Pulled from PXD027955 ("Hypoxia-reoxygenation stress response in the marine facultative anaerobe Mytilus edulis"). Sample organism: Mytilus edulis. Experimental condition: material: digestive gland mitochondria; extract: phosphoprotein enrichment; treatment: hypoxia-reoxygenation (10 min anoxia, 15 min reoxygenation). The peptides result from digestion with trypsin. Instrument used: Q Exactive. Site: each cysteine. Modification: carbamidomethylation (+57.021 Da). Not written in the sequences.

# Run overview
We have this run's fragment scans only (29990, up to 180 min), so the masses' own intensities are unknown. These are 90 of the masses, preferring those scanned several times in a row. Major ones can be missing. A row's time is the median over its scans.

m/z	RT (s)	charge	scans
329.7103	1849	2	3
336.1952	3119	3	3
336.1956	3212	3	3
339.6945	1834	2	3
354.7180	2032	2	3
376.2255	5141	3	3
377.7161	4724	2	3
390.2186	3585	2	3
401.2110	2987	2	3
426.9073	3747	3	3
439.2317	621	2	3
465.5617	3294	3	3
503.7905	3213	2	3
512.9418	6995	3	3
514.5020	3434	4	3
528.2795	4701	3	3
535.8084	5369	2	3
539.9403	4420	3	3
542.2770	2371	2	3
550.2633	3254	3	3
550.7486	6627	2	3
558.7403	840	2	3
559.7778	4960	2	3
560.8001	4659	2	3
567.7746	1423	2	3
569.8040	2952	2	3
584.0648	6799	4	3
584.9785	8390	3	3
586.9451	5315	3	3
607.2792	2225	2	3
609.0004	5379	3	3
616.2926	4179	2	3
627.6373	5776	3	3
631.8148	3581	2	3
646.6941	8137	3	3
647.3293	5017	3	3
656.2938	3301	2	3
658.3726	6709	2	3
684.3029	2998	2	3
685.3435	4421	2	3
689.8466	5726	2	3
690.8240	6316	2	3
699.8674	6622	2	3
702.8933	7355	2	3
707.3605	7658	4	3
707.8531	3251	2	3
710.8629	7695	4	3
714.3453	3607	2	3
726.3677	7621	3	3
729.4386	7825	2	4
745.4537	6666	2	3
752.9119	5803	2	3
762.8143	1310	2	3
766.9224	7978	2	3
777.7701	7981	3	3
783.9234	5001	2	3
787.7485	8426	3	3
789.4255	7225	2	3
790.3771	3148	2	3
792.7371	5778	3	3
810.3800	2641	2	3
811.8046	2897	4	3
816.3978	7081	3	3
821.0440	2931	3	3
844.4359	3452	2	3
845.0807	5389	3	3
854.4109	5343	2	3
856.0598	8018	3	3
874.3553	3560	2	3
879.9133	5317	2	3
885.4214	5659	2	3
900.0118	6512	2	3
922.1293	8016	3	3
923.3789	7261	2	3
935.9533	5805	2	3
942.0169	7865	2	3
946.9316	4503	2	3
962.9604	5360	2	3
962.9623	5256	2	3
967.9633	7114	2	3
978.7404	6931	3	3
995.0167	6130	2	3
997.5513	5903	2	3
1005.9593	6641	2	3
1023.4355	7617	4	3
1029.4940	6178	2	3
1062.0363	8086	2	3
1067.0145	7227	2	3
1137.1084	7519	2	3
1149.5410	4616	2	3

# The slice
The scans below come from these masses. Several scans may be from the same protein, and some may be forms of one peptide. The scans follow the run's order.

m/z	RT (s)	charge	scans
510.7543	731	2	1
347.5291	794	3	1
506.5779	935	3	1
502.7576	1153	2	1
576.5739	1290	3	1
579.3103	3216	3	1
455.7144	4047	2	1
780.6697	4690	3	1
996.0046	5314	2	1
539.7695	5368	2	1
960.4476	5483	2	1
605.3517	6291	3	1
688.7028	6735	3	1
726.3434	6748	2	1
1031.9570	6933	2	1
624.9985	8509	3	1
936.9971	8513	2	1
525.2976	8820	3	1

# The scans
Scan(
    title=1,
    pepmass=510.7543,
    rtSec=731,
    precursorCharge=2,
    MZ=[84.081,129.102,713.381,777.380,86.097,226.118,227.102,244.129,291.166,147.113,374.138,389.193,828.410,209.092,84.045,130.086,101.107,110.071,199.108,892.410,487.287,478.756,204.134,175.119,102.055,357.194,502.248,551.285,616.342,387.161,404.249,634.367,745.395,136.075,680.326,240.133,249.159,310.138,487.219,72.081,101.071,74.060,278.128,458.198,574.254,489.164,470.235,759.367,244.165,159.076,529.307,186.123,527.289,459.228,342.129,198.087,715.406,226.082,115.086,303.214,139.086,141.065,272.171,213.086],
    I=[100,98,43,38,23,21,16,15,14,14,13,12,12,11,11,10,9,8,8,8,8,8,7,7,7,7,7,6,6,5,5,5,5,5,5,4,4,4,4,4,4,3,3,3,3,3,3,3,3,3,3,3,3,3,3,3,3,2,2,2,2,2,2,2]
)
Putative IDs:
1) KDPEM(+15.99)ISGK (prob. 99%)
From: Mitochondrial pyruvate carrier-like protein,Mitochondrial pyruvate carrier 1,Probable mitochondrial pyruvate carrier 1 (MEDL_38706, A0A8S3T180)
Peak assignments: {"imm. E-H2O": 84.05, "imm. K-NH3": 84.08, "imm. L/I": 86.10, "a1": 101.11, "imm. E": 102.06, "y1-H2O": 129.10, "y1-NH3": 130.09, "y1": 147.11, "y2-H2O": 186.12, "y2": 204.13, "b2-H2O": 226.12, "b2-NH3": 227.10, "b2": 244.13, "y3": 291.17, "internal DPE": 342.13, "y7-CH4SO 2+": 357.19, "internal PEM(+15.99)": 374.14, "y7 2+": 389.19, "y4": 404.25, "parent-CH4SO 2+": 478.76, "internal PEM(+15.99)I": 487.22, "y5-CH4SO": 487.29, "internal DPEM(+15.99)": 489.16, "y5": 551.29, "internal PEM(+15.99)IS": 574.25, "y6": 680.33, "y7-CH4SO": 713.38, "y7-H2O": 759.37, "y7": 777.38, "y8-CH4SO": 828.41, "y8": 892.41}

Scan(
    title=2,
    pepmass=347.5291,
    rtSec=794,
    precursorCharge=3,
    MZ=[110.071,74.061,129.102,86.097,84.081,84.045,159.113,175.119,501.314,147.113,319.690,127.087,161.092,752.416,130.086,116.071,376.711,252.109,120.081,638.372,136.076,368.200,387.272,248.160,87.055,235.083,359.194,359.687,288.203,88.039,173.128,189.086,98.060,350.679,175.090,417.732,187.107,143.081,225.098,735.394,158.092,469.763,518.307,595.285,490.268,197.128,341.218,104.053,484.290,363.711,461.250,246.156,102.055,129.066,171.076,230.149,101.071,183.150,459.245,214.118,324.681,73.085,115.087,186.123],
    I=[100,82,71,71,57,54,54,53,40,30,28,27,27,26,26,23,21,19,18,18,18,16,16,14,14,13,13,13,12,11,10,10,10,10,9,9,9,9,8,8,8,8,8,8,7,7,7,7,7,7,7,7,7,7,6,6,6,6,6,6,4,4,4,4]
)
Putative IDs:
1) VTNHELVTK (prob. 90%)
From: SOWAHA-C winged helix-turn-helix domain-containing protein (MEDL_41784, A0A8S3T625)
Peak assignments: {"y1 2+": 74.06, "imm. E-H2O": 84.05, "imm. K-NH3": 84.08, "imm. L/I": 86.10, "imm. N": 87.06, "imm. E": 102.06, "imm. H": 110.07, "y2-NH3 2+": 116.07, "y1-H2O": 129.10, "y1-NH3": 130.09, "y1": 147.11, "a2": 173.13, "y2-H2O": 230.15, "y2": 248.16, "y6 2+": 363.71}

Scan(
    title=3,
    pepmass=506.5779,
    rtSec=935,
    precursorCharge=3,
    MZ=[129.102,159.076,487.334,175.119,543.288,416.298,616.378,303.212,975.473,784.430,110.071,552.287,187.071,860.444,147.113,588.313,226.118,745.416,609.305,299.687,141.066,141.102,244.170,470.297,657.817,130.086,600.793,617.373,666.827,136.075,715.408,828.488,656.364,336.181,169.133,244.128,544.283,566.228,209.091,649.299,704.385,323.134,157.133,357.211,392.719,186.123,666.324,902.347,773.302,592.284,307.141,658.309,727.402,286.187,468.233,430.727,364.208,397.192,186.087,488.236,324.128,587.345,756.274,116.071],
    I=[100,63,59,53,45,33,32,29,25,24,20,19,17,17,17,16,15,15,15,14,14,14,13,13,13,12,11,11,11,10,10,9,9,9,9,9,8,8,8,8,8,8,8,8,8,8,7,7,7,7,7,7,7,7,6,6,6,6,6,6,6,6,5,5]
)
Putative IDs:
1) DANNKDDEEAIKR (prob. 99%)
From: ABC-type glutathione-S-conjugate transporter (MEDL_18528, A0A8S3RAR4)
Peak assignments: {"a2": 159.08, "y1": 175.12, "internal AN": 186.09, "b2": 187.07, "internal KD": 244.13, "y4 2+": 244.17, "y2-NH3": 286.19, "y5-H2O 2+": 299.69, "y2": 303.21, "y6-H2O 2+": 364.21, "y3": 416.30, "y7 2+": 430.73, "y12 3+": 468.23, "y4": 487.33, "y8 2+": 488.24, "y9-H2O 2+": 543.29, "y9 2+": 552.29, "y10-NH3 2+": 600.79, "y10 2+": 609.31, "y5": 616.38, "y11-NH3 2+": 657.82, "y11 2+": 666.32, "y11 2+ isotope": 666.83, "y6-H2O": 727.40, "y6": 745.42, "b7-NH3": 756.27, "b7": 773.30, "y7": 860.44, "b8": 902.35, "y8": 975.47}

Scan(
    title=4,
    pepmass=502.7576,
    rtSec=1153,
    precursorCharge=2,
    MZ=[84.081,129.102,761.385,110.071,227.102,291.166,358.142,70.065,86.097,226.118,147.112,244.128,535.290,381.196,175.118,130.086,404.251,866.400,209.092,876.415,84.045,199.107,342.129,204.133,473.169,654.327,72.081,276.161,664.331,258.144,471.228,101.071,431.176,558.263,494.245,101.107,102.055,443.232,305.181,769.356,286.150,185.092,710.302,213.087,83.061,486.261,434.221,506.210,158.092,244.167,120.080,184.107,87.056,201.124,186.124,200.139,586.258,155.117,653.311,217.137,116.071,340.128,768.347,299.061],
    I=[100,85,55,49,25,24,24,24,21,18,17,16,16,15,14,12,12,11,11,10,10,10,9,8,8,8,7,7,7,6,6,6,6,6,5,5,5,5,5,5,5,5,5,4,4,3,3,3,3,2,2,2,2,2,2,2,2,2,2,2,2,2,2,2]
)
Relative to scan 1, the neutral mass is about 15.99 Da lighter. Shared peaks include scan 1's b2, y1, y2, y3 and y4. Shifted by that mass, divided by the ion's charge: scan 1's y5 to 535.29, y6 to 664.33, y7 to 761.39, y7 2+ to 381.20, y8 to 876.42.
Putative IDs:
1) KDPEMISGK (prob. 99%)
From: Mitochondrial pyruvate carrier-like protein,Mitochondrial pyruvate carrier 1,Probable mitochondrial pyruvate carrier 1 (MEDL_38706, A0A8S3T180)
Peak assignments: {"imm. P": 70.07, "imm. E-H2O": 84.05, "imm. K-NH3": 84.08, "imm. L/I": 86.10, "a1": 101.11, "imm. E": 102.06, "y1-H2O": 129.10, "y1-NH3": 130.09, "y1": 147.11, "y2-H2O": 186.12, "y2": 204.13, "b2-H2O": 226.12, "b2-NH3": 227.10, "b2": 244.13, "internal ISG": 258.14, "y3": 291.17, "internal DPE": 342.13, "internal PEM": 358.14, "y7 2+": 381.20, "y4": 404.25, "internal PEMI": 471.23, "internal DPEM": 473.17, "parent-NH3 2+": 494.25, "y5": 535.29, "y6": 664.33, "y7": 761.39, "y8": 876.42}

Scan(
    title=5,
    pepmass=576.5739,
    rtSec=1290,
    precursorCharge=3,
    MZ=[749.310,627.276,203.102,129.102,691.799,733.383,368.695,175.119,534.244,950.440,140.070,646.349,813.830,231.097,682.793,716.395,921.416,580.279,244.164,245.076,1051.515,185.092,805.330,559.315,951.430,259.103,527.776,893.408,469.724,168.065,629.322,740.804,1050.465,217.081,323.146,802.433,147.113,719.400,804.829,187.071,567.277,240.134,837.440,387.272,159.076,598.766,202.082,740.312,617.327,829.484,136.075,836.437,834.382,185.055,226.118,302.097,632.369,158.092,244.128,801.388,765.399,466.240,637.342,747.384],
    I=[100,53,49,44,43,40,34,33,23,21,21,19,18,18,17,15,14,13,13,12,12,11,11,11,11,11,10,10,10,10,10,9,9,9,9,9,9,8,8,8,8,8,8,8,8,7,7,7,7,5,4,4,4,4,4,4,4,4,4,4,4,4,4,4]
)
Putative IDs:
1) TEDEGEESDRNYQR (prob. 99%)
From: Methenyltetrahydrofolate synthase domain-containing protein (MEDL_30568, A0A8S3SCC6)
Peak assignments: {"imm. Y": 136.08, "y1-NH3": 158.09, "internal EG-CO": 159.08, "y1": 175.12, "internal EG": 187.07, "a2": 203.10, "internal ES": 217.08, "b2": 231.10, "internal ED": 245.08, "internal DEG": 302.10, "y5 2+": 368.70, "y3": 466.24, "y7 2+": 469.72, "y8 2+": 534.24, "y4": 580.28, "y9 2+": 598.77, "y10 2+": 627.28, "y11-H2O 2+": 682.79, "y11 2+": 691.80, "y12-H2O 2+": 740.31, "y12-NH3 2+": 740.80, "y12 2+": 749.31, "y13-H2O 2+": 804.83, "y13-H2O 2+ isotope": 805.33, "y13 2+": 813.83, "y6-NH3": 834.38, "y7-NH3": 921.42, "y8-NH3": 1050.47}
Likely interfering peptide: SNGCSSGDIVR (2+, m/z 576.26): b2 202.08, b3 259.10, y3 387.27, y5 559.32, y6 646.35, y7 733.38, y8 893.41

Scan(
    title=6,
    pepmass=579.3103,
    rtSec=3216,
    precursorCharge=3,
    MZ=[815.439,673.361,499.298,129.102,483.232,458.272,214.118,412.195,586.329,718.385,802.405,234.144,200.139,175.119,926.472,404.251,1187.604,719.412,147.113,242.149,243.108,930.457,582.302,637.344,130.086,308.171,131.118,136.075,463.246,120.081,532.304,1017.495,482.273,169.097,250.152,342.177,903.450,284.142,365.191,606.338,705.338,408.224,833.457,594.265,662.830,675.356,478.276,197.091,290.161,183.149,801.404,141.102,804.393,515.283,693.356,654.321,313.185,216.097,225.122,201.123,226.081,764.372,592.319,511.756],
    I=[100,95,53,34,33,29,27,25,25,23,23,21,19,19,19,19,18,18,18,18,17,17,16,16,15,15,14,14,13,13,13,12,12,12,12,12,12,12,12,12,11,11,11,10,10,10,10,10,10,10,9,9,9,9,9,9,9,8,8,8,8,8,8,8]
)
Putative IDs:
1) LQAVHGINTESSPINR (prob. 99%)
From: ARAP1 (MEDL_31738, A0A8S3SJB3)
Peak assignments: {"y1": 175.12, "internal NT": 216.10, "b2-NH3": 225.12, "b2": 242.15, "y4 2+": 250.15, "internal AVH": 308.17, "b3": 313.19, "internal AVHG": 365.19, "b8-H2O 2+": 408.22, "y4-NH3": 482.27, "y4": 499.30, "y5": 586.33, "b6": 606.34, "y12-NH3 2+": 654.32, "y12 2+": 662.83, "y6": 673.36, "b7": 719.41, "y7": 802.41, "b8-H2O": 815.44, "b8": 833.46, "y8": 903.45, "y9": 1017.50, "y11": 1187.60}

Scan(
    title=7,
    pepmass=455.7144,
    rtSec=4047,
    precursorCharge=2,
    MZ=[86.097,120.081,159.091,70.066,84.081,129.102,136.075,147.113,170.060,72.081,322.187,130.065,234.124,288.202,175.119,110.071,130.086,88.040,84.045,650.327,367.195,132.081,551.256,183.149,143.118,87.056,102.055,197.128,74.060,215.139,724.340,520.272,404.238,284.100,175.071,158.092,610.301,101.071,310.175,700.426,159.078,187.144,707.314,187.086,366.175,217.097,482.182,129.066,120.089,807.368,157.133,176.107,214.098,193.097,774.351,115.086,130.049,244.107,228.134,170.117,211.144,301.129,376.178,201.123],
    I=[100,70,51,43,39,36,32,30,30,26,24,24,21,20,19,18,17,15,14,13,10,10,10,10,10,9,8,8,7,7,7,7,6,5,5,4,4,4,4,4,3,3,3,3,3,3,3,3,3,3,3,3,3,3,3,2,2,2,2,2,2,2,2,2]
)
Putative IDs:
1) WNGWGYK (prob. 98%)
From: Alkylglycerone-phosphate synthase (MEDL_44639, A0A8S3TNK3)
Peak assignments: {"imm. K-NH3": 84.08, "imm. N": 87.06, "y1-H2O": 129.10, "y1-NH3": 130.09, "imm. Y": 136.08, "y1": 147.11, "imm. W": 159.09, "b2-NH3": 284.10, "b2": 301.13, "y2": 310.18, "y3": 367.20, "y5": 610.30, "y6-NH3": 707.31, "y6": 724.34}

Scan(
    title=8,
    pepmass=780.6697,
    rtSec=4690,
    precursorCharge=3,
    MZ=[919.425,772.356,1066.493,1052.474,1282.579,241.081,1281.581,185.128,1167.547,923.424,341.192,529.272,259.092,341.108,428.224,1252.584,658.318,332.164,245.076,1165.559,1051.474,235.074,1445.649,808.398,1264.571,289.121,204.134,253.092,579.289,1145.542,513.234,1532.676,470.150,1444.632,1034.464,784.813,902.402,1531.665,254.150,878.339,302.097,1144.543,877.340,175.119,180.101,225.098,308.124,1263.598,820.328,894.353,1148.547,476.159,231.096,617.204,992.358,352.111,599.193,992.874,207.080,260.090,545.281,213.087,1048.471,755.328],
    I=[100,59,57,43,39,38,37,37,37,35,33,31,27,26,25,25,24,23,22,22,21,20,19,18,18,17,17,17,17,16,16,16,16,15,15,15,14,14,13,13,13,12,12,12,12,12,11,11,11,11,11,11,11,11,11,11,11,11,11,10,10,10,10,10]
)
Putative IDs: no confident match

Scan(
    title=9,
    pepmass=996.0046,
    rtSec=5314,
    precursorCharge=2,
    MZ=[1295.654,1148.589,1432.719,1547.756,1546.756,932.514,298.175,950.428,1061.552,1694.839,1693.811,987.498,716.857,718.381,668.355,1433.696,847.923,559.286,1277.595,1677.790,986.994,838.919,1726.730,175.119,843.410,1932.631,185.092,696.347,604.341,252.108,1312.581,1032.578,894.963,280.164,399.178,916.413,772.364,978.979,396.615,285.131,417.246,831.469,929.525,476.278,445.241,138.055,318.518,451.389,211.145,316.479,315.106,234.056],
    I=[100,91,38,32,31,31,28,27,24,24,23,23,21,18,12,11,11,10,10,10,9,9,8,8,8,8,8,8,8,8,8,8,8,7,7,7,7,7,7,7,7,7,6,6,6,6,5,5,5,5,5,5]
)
Putative IDs:
1) SPIFNHFSETINGASTLR (prob. 99%)
From: ABC-type glutathione-S-conjugate transporter (MEDL_18528, A0A8S3RAR4)
Peak assignments: {"y1": 175.12, "b2": 185.09, "internal PI": 211.15, "internal NH": 252.11, "b3-H2O": 280.16, "b3": 298.18, "internal FNH": 399.18, "a4": 417.25, "b4": 445.24, "y4": 476.28, "b5": 559.29, "y6": 604.34, "b6": 696.35, "y13 2+": 716.86, "y7": 718.38, "y8": 831.47, "b7": 843.41, "y16-H2O 2+": 894.96, "y9": 932.51, "parent-H2O 2+": 986.99, "parent-NH3 2+": 987.50, "y10": 1061.55, "y11": 1148.59, "y12": 1295.65, "y13": 1432.72, "y14": 1546.76, "y14 isotope": 1547.76, "y15": 1693.81}

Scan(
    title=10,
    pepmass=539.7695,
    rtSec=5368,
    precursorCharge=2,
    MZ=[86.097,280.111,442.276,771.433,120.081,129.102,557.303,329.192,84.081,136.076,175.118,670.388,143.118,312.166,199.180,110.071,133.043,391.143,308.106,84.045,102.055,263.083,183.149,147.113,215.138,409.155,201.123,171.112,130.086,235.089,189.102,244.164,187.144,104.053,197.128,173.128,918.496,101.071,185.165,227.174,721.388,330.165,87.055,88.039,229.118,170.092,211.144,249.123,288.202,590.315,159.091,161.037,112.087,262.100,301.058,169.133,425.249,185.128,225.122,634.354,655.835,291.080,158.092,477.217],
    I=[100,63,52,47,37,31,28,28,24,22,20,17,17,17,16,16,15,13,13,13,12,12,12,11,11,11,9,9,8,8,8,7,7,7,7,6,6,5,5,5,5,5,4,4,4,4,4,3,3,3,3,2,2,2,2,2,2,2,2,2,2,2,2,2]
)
Putative IDs:
1) CFTIDIPGR (prob. 99%)
From: ARAP1 (MEDL_31738, A0A8S3SJB3)
Peak assignments: {"imm. L/I": 86.10, "imm. D": 88.04, "imm. R-NH3": 112.09, "imm. F": 120.08, "a1": 133.04, "y1-NH3": 158.09, "y1": 175.12, "internal IP-CO": 183.15, "internal TI-CO": 187.14, "internal TI-H2O": 197.13, "internal ID-CO": 201.12, "internal IP": 211.14, "internal TI": 215.14, "internal ID": 229.12, "internal FT": 249.12, "a2": 280.11, "b2": 308.11, "y3-NH3": 312.17, "y3": 329.19, "internal TID": 330.17, "b3-H2O": 391.14, "b3": 409.16, "y4-NH3": 425.25, "y4": 442.28, "y5": 557.30, "y6": 670.39, "y7": 771.43, "y8": 918.50}

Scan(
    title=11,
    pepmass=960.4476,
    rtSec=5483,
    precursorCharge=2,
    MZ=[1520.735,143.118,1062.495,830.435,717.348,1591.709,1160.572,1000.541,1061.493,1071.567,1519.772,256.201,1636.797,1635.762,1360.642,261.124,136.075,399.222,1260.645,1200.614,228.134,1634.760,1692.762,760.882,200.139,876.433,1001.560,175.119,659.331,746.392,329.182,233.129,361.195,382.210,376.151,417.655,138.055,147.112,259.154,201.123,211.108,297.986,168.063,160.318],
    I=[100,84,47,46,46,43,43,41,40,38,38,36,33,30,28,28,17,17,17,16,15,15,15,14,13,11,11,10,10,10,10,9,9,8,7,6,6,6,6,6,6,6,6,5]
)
Putative IDs:
1) NLTACCEAGIIGQDLER (prob. 99%)
From: Alkylglycerone-phosphate synthase (MEDL_44639, A0A8S3TNK3)
Peak assignments: {"y1": 175.12, "a2": 200.14, "b2-NH3": 211.11, "b2": 228.13, "b3": 329.18, "b4-H2O": 382.21, "y6": 717.35, "y7": 830.44, "y9": 1000.54, "y10": 1071.57, "y11": 1200.61, "y12": 1360.64, "y14": 1591.71, "y15": 1692.76}

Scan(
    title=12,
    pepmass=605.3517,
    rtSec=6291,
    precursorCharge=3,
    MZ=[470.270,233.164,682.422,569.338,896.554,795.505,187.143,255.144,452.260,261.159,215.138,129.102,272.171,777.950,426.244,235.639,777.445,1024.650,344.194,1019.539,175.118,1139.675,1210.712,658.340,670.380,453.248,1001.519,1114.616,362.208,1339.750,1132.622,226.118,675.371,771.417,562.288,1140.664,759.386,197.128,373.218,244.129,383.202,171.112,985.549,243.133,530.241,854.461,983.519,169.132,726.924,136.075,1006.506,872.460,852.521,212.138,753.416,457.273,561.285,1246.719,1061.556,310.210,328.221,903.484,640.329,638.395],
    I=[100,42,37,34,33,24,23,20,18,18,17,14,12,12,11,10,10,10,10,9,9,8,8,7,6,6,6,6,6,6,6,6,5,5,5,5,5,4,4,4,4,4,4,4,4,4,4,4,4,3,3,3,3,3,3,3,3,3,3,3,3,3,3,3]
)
Putative IDs:
1) FLTLEADKTLLVPTPR (prob. 99%)
From: Methenyltetrahydrofolate synthase domain-containing protein (MEDL_30568, A0A8S3SCC6)
Peak assignments: {"internal VP-CO": 169.13, "y1": 175.12, "internal LT-CO": 187.14, "internal VP": 197.13, "internal LT": 215.14, "a2": 233.16, "y4 2+": 235.64, "internal LE": 243.13, "internal DK": 244.13, "y2-NH3": 255.14, "b2": 261.16, "y2": 272.17, "internal LVP": 310.21, "internal LTL": 328.22, "b3-H2O": 344.19, "b3": 362.21, "y3": 373.22, "y4-H2O": 452.26, "y4-NH3": 453.25, "y4": 470.27, "y5": 569.34, "y12 2+": 670.38, "b6": 675.37, "y6": 682.42, "y13 2+": 726.92, "y14 2+": 777.45, "y14 2+ isotope": 777.95, "y7": 795.51, "y8": 896.55, "b9-H2O": 1001.52, "b9": 1019.54, "y9": 1024.65, "b10-H2O": 1114.62, "b10": 1132.62, "y10": 1139.68, "y11": 1210.71, "y12": 1339.75}

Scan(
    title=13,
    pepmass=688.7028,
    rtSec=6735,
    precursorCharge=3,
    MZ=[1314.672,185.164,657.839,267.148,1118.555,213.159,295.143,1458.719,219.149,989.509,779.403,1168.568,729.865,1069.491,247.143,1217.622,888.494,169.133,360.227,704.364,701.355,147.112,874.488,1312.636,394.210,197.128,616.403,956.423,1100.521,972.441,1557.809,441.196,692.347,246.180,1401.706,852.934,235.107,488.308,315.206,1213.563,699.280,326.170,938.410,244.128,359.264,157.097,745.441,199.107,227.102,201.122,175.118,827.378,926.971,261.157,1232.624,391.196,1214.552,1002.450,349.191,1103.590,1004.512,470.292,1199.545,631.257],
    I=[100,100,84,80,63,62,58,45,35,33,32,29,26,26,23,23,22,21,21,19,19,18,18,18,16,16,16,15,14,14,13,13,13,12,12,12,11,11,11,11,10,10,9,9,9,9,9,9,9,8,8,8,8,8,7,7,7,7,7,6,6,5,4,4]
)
Putative IDs:
1) IVFFVGSPVEDEEKELVK (prob. 99%)
From: 26S proteasome non-ATPase regulatory subunit 4 (MEDL_1486, A0A8S3PRF0)
Peak assignments: {"y1": 147.11, "internal VG": 157.10, "internal PV-CO": 169.13, "a2": 185.16, "internal PV": 197.13, "b2": 213.16, "internal VF-CO": 219.15, "internal VGS": 244.13, "y2": 246.18, "internal VF": 247.14, "internal FF-CO": 267.15, "internal FF": 295.14, "internal PVE": 326.17, "y3": 359.26, "b3": 360.23, "internal FVGS": 391.20, "internal VFF": 394.21, "internal PVED": 441.20, "y4-H2O": 470.29, "y4": 488.31, "y5": 616.40, "y11 2+": 657.84, "y12-H2O 2+": 692.35, "internal PVEDEE": 699.28, "y12 2+": 701.36, "y13 2+": 729.87, "y6": 745.44, "y14 2+": 779.40, "y15 2+": 852.93, "y7": 874.49, "y8": 989.51, "y9": 1118.56, "y10": 1217.62, "y11": 1314.67, "y12": 1401.71, "y13": 1458.72, "y14": 1557.81}

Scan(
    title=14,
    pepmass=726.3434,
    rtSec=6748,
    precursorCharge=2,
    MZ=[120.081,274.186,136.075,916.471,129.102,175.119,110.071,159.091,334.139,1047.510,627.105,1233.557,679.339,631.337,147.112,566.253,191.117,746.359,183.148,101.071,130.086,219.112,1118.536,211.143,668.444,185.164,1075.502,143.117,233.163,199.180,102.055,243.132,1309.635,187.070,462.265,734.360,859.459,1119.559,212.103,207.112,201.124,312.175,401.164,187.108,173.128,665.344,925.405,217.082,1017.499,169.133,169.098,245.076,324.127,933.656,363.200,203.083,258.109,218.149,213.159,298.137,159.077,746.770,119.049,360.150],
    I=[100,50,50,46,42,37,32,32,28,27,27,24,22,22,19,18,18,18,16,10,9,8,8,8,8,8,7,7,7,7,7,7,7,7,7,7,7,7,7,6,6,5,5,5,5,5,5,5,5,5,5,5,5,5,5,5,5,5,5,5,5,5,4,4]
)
Putative IDs:
1) FADAMGLDLEDVR (prob. 99%)
From: PPP1R3 (MEDL_40199, A0A8S3TDC3)
Peak assignments: {"imm. E": 102.06, "imm. F": 120.08, "internal AD-CO": 159.08, "y1": 175.12, "internal AD": 187.07, "a2": 191.12, "internal AM": 203.08, "internal ED-CO": 217.08, "b2": 219.11, "internal LE": 243.13, "internal ED": 245.08, "internal ADA": 258.11, "y2": 274.19, "b3": 334.14, "y5": 631.34, "y6": 746.36, "y7": 859.46, "y8": 916.47, "y9": 1047.51, "y10": 1118.54, "y11": 1233.56}

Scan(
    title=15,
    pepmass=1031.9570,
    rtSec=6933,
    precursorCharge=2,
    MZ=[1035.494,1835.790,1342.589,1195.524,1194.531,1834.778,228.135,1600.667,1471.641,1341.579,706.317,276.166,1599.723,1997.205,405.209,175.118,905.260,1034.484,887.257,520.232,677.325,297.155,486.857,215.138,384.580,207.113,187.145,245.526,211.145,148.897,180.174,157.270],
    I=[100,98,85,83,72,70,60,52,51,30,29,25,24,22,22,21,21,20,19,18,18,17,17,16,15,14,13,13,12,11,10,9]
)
Putative IDs:
1) VQSFEEFCGGTLWDETR as its M+2 isotope (prob. 99%)
From: ABC-type glutathione-S-conjugate transporter (MEDL_18528, A0A8S3RAR4)
Peak assignments: {"y1": 175.12, "b2": 228.14, "y2": 276.17, "b3-H2O": 297.16, "y3": 405.21, "y4": 520.23, "y5": 706.32, "y9": 1034.48, "y9 isotope": 1035.49, "y10": 1194.53, "y10 isotope": 1195.52, "y11": 1341.58, "y11 isotope": 1342.59}

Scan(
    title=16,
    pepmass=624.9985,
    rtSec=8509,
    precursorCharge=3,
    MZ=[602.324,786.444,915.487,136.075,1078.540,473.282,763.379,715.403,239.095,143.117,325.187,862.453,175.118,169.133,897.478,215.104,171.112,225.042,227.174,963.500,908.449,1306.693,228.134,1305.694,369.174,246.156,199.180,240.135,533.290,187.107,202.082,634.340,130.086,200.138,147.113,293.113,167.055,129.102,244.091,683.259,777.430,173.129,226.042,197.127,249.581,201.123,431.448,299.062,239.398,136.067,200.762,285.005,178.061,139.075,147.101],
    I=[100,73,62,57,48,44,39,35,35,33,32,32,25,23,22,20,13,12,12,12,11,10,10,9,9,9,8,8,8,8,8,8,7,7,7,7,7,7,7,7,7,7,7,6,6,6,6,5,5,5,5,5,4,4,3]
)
Putative IDs:
1) GISNPVQVYEAIENLAR (prob. 99%)
From: Alkylglycerone-phosphate synthase (MEDL_44639, A0A8S3TNK3)
Peak assignments: {"imm. Y": 136.08, "a2": 143.12, "internal PV-CO": 169.13, "b2": 171.11, "internal IS-CO": 173.13, "y1": 175.12, "internal PV": 197.13, "internal VQ-CO": 200.14, "internal IS": 201.12, "internal SN": 202.08, "internal VQ": 228.13, "b3-H2O": 240.14, "internal EN": 244.09, "y2": 246.16, "internal YE": 293.11, "internal PVQ": 325.19, "y4": 473.28, "y5": 602.32, "y6": 715.40, "b8-H2O": 777.43, "y7": 786.44, "y8-H2O": 897.48, "y8": 915.49, "y9": 1078.54}

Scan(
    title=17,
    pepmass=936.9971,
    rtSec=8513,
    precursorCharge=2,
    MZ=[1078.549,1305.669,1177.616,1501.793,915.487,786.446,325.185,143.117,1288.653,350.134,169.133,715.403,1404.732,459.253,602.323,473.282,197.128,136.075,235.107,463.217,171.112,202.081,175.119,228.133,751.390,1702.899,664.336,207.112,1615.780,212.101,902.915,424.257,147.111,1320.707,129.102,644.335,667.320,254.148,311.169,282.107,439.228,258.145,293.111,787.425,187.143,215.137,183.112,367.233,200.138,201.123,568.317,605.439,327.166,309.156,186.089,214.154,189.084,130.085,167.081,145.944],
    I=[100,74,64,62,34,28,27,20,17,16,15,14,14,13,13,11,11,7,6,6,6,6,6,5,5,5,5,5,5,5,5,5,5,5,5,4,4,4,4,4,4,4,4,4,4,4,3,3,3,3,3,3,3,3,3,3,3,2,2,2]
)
Same neutral mass as scan 16, in a different charge state and at about the same time. Recurring here: scan 16's b2, y1, y4, y5, y6, y7, y8 and y9.
Putative IDs:
1) GISNPVQVYEAIENLAR (prob. 99%)
From: Alkylglycerone-phosphate synthase (MEDL_44639, A0A8S3TNK3)
Peak assignments: {"imm. Y": 136.08, "a2": 143.12, "internal PV-CO": 169.13, "b2": 171.11, "y1": 175.12, "internal IS-H2O": 183.11, "internal PV": 197.13, "internal VQ-CO": 200.14, "internal IS": 201.12, "internal SN": 202.08, "internal NP": 212.10, "internal VQ": 228.13, "b3": 258.15, "internal YE": 293.11, "internal NPV": 311.17, "internal PVQ": 325.19, "internal PVQV": 424.26, "internal NPVQ": 439.23, "internal VYEA": 463.22, "y4": 473.28, "y5": 602.32, "y11-H2O 2+": 644.34, "y6": 715.40, "y13 2+": 751.39, "y7": 786.45, "y8": 915.49, "y9": 1078.55, "y10": 1177.62, "y11-NH3": 1288.65, "y11": 1305.67, "y12": 1404.73, "y13": 1501.79}

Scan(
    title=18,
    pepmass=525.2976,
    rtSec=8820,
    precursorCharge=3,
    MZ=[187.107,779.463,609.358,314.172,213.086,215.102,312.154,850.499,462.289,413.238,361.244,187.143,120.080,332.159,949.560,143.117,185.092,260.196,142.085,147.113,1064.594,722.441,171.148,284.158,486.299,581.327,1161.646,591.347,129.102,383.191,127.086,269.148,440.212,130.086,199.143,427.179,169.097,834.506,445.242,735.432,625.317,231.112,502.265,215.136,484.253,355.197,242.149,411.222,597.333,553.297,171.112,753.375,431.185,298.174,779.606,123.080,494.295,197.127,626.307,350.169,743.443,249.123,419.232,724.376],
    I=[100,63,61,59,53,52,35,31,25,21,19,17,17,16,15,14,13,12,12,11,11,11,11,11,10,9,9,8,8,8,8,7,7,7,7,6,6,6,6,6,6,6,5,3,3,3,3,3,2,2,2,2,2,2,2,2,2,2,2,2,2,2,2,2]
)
Putative IDs:
1) DVVVPDVAGIFTTLK (prob. 99%)
From: TMEM70 (MEDL_29735, A0A8S3SGC2)
Peak assignments: {"imm. F": 120.08, "y1-H2O": 129.10, "y1-NH3": 130.09, "internal VA-CO": 143.12, "y1": 147.11, "internal VA": 171.11, "internal VV-CO": 171.15, "internal PD-CO": 185.09, "a2": 187.11, "internal TL-CO": 187.14, "internal VP": 197.13, "internal VV": 199.14, "internal PD": 213.09, "b2": 215.10, "internal TL": 215.14, "internal FT-H2O": 231.11, "internal AGI": 242.15, "internal FT": 249.12, "y2": 260.20, "internal VPD": 312.15, "b3": 314.17, "internal FTT-H2O": 332.16, "internal FTT": 350.17, "y3": 361.24, "internal PDVA": 383.19, "internal VVPD": 411.22, "b4": 413.24, "internal PDVAG": 440.21, "y4": 462.29, "internal PDVAGI": 553.30, "y11 2+": 581.33, "y5-H2O": 591.35, "y5": 609.36, "b6": 625.32, "y6": 722.44, "y7": 779.46, "y8": 850.50, "y9": 949.56, "y10": 1064.59, "y11": 1161.65}

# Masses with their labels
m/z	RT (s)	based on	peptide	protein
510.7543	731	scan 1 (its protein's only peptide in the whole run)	KDPEM(+15.99)ISGK	Mitochondrial pyruvate carrier-like protein,Mitochondrial pyruvate carrier 1,Probable mitochondrial pyruvate carrier 1 (A0A8S3T180) (rests on one peptide)
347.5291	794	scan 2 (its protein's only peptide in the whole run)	VTNHELVTK	SOWAHA-C winged helix-turn-helix domain-containing protein (A0A8S3T625) (rests on one peptide)
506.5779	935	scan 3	DANNKDDEEAIKR	ABC-type glutathione-S-conjugate transporter (A0A8S3RAR4)
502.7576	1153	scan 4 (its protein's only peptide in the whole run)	KDPEMISGK	Mitochondrial pyruvate carrier-like protein,Mitochondrial pyruvate carrier 1,Probable mitochondrial pyruvate carrier 1 (A0A8S3T180) (rests on one peptide)
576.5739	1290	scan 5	TEDEGEESDRNYQR	Methenyltetrahydrofolate synthase domain-containing protein (A0A8S3SCC6)
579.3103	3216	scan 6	LQAVHGINTESSPINR	ARAP1 (A0A8S3SJB3)
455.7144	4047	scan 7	WNGWGYK	Alkylglycerone-phosphate synthase (A0A8S3TNK3)
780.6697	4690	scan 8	unassigned	-
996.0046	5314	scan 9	SPIFNHFSETINGASTLR	ABC-type glutathione-S-conjugate transporter (A0A8S3RAR4)
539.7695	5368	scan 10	CFTIDIPGR	ARAP1 (A0A8S3SJB3)
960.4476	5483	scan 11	NLTACCEAGIIGQDLER	Alkylglycerone-phosphate synthase (A0A8S3TNK3)
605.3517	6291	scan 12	FLTLEADKTLLVPTPR	Methenyltetrahydrofolate synthase domain-containing protein (A0A8S3SCC6)
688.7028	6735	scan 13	IVFFVGSPVEDEEKELVK	26S proteasome non-ATPase regulatory subunit 4 (A0A8S3PRF0)
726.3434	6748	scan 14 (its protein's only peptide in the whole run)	FADAMGLDLEDVR	PPP1R3 (A0A8S3TDC3) (rests on one peptide)
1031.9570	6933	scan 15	VQSFEEFCGGTLWDETR as its M+2 isotope	ABC-type glutathione-S-conjugate transporter (A0A8S3RAR4)
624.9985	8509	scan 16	GISNPVQVYEAIENLAR	Alkylglycerone-phosphate synthase (A0A8S3TNK3)
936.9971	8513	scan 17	GISNPVQVYEAIENLAR	Alkylglycerone-phosphate synthase (A0A8S3TNK3)
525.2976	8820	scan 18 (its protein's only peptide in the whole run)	DVVVPDVAGIFTTLK	TMEM70 (A0A8S3SGC2) (rests on one peptide)

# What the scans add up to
- Scans 3, 9 and 15: 3 peptides of ABC-type glutathione-S-conjugate transporter (MEDL_18528, A0A8S3RAR4). These scans cover residues 2-18, 90-102 and 1078-1095 of its 1212 residues.
- Scans 5 and 12: 2 peptides of Methenyltetrahydrofolate synthase domain-containing protein (MEDL_30568, A0A8S3SCC6). These scans cover residues 84-99 and 275-288 of its 542 residues.
- Scans 6 and 10: 2 peptides of ARAP1 (MEDL_31738, A0A8S3SJB3). These scans cover residues 30-45 and 382-390 of its 860 residues.
- Scans 7, 11, 16 and 17: 3 peptides of Alkylglycerone-phosphate synthase (MEDL_44639, A0A8S3TNK3). These scans cover residues 53-59, 233-249 and 547-563 of its 626 residues.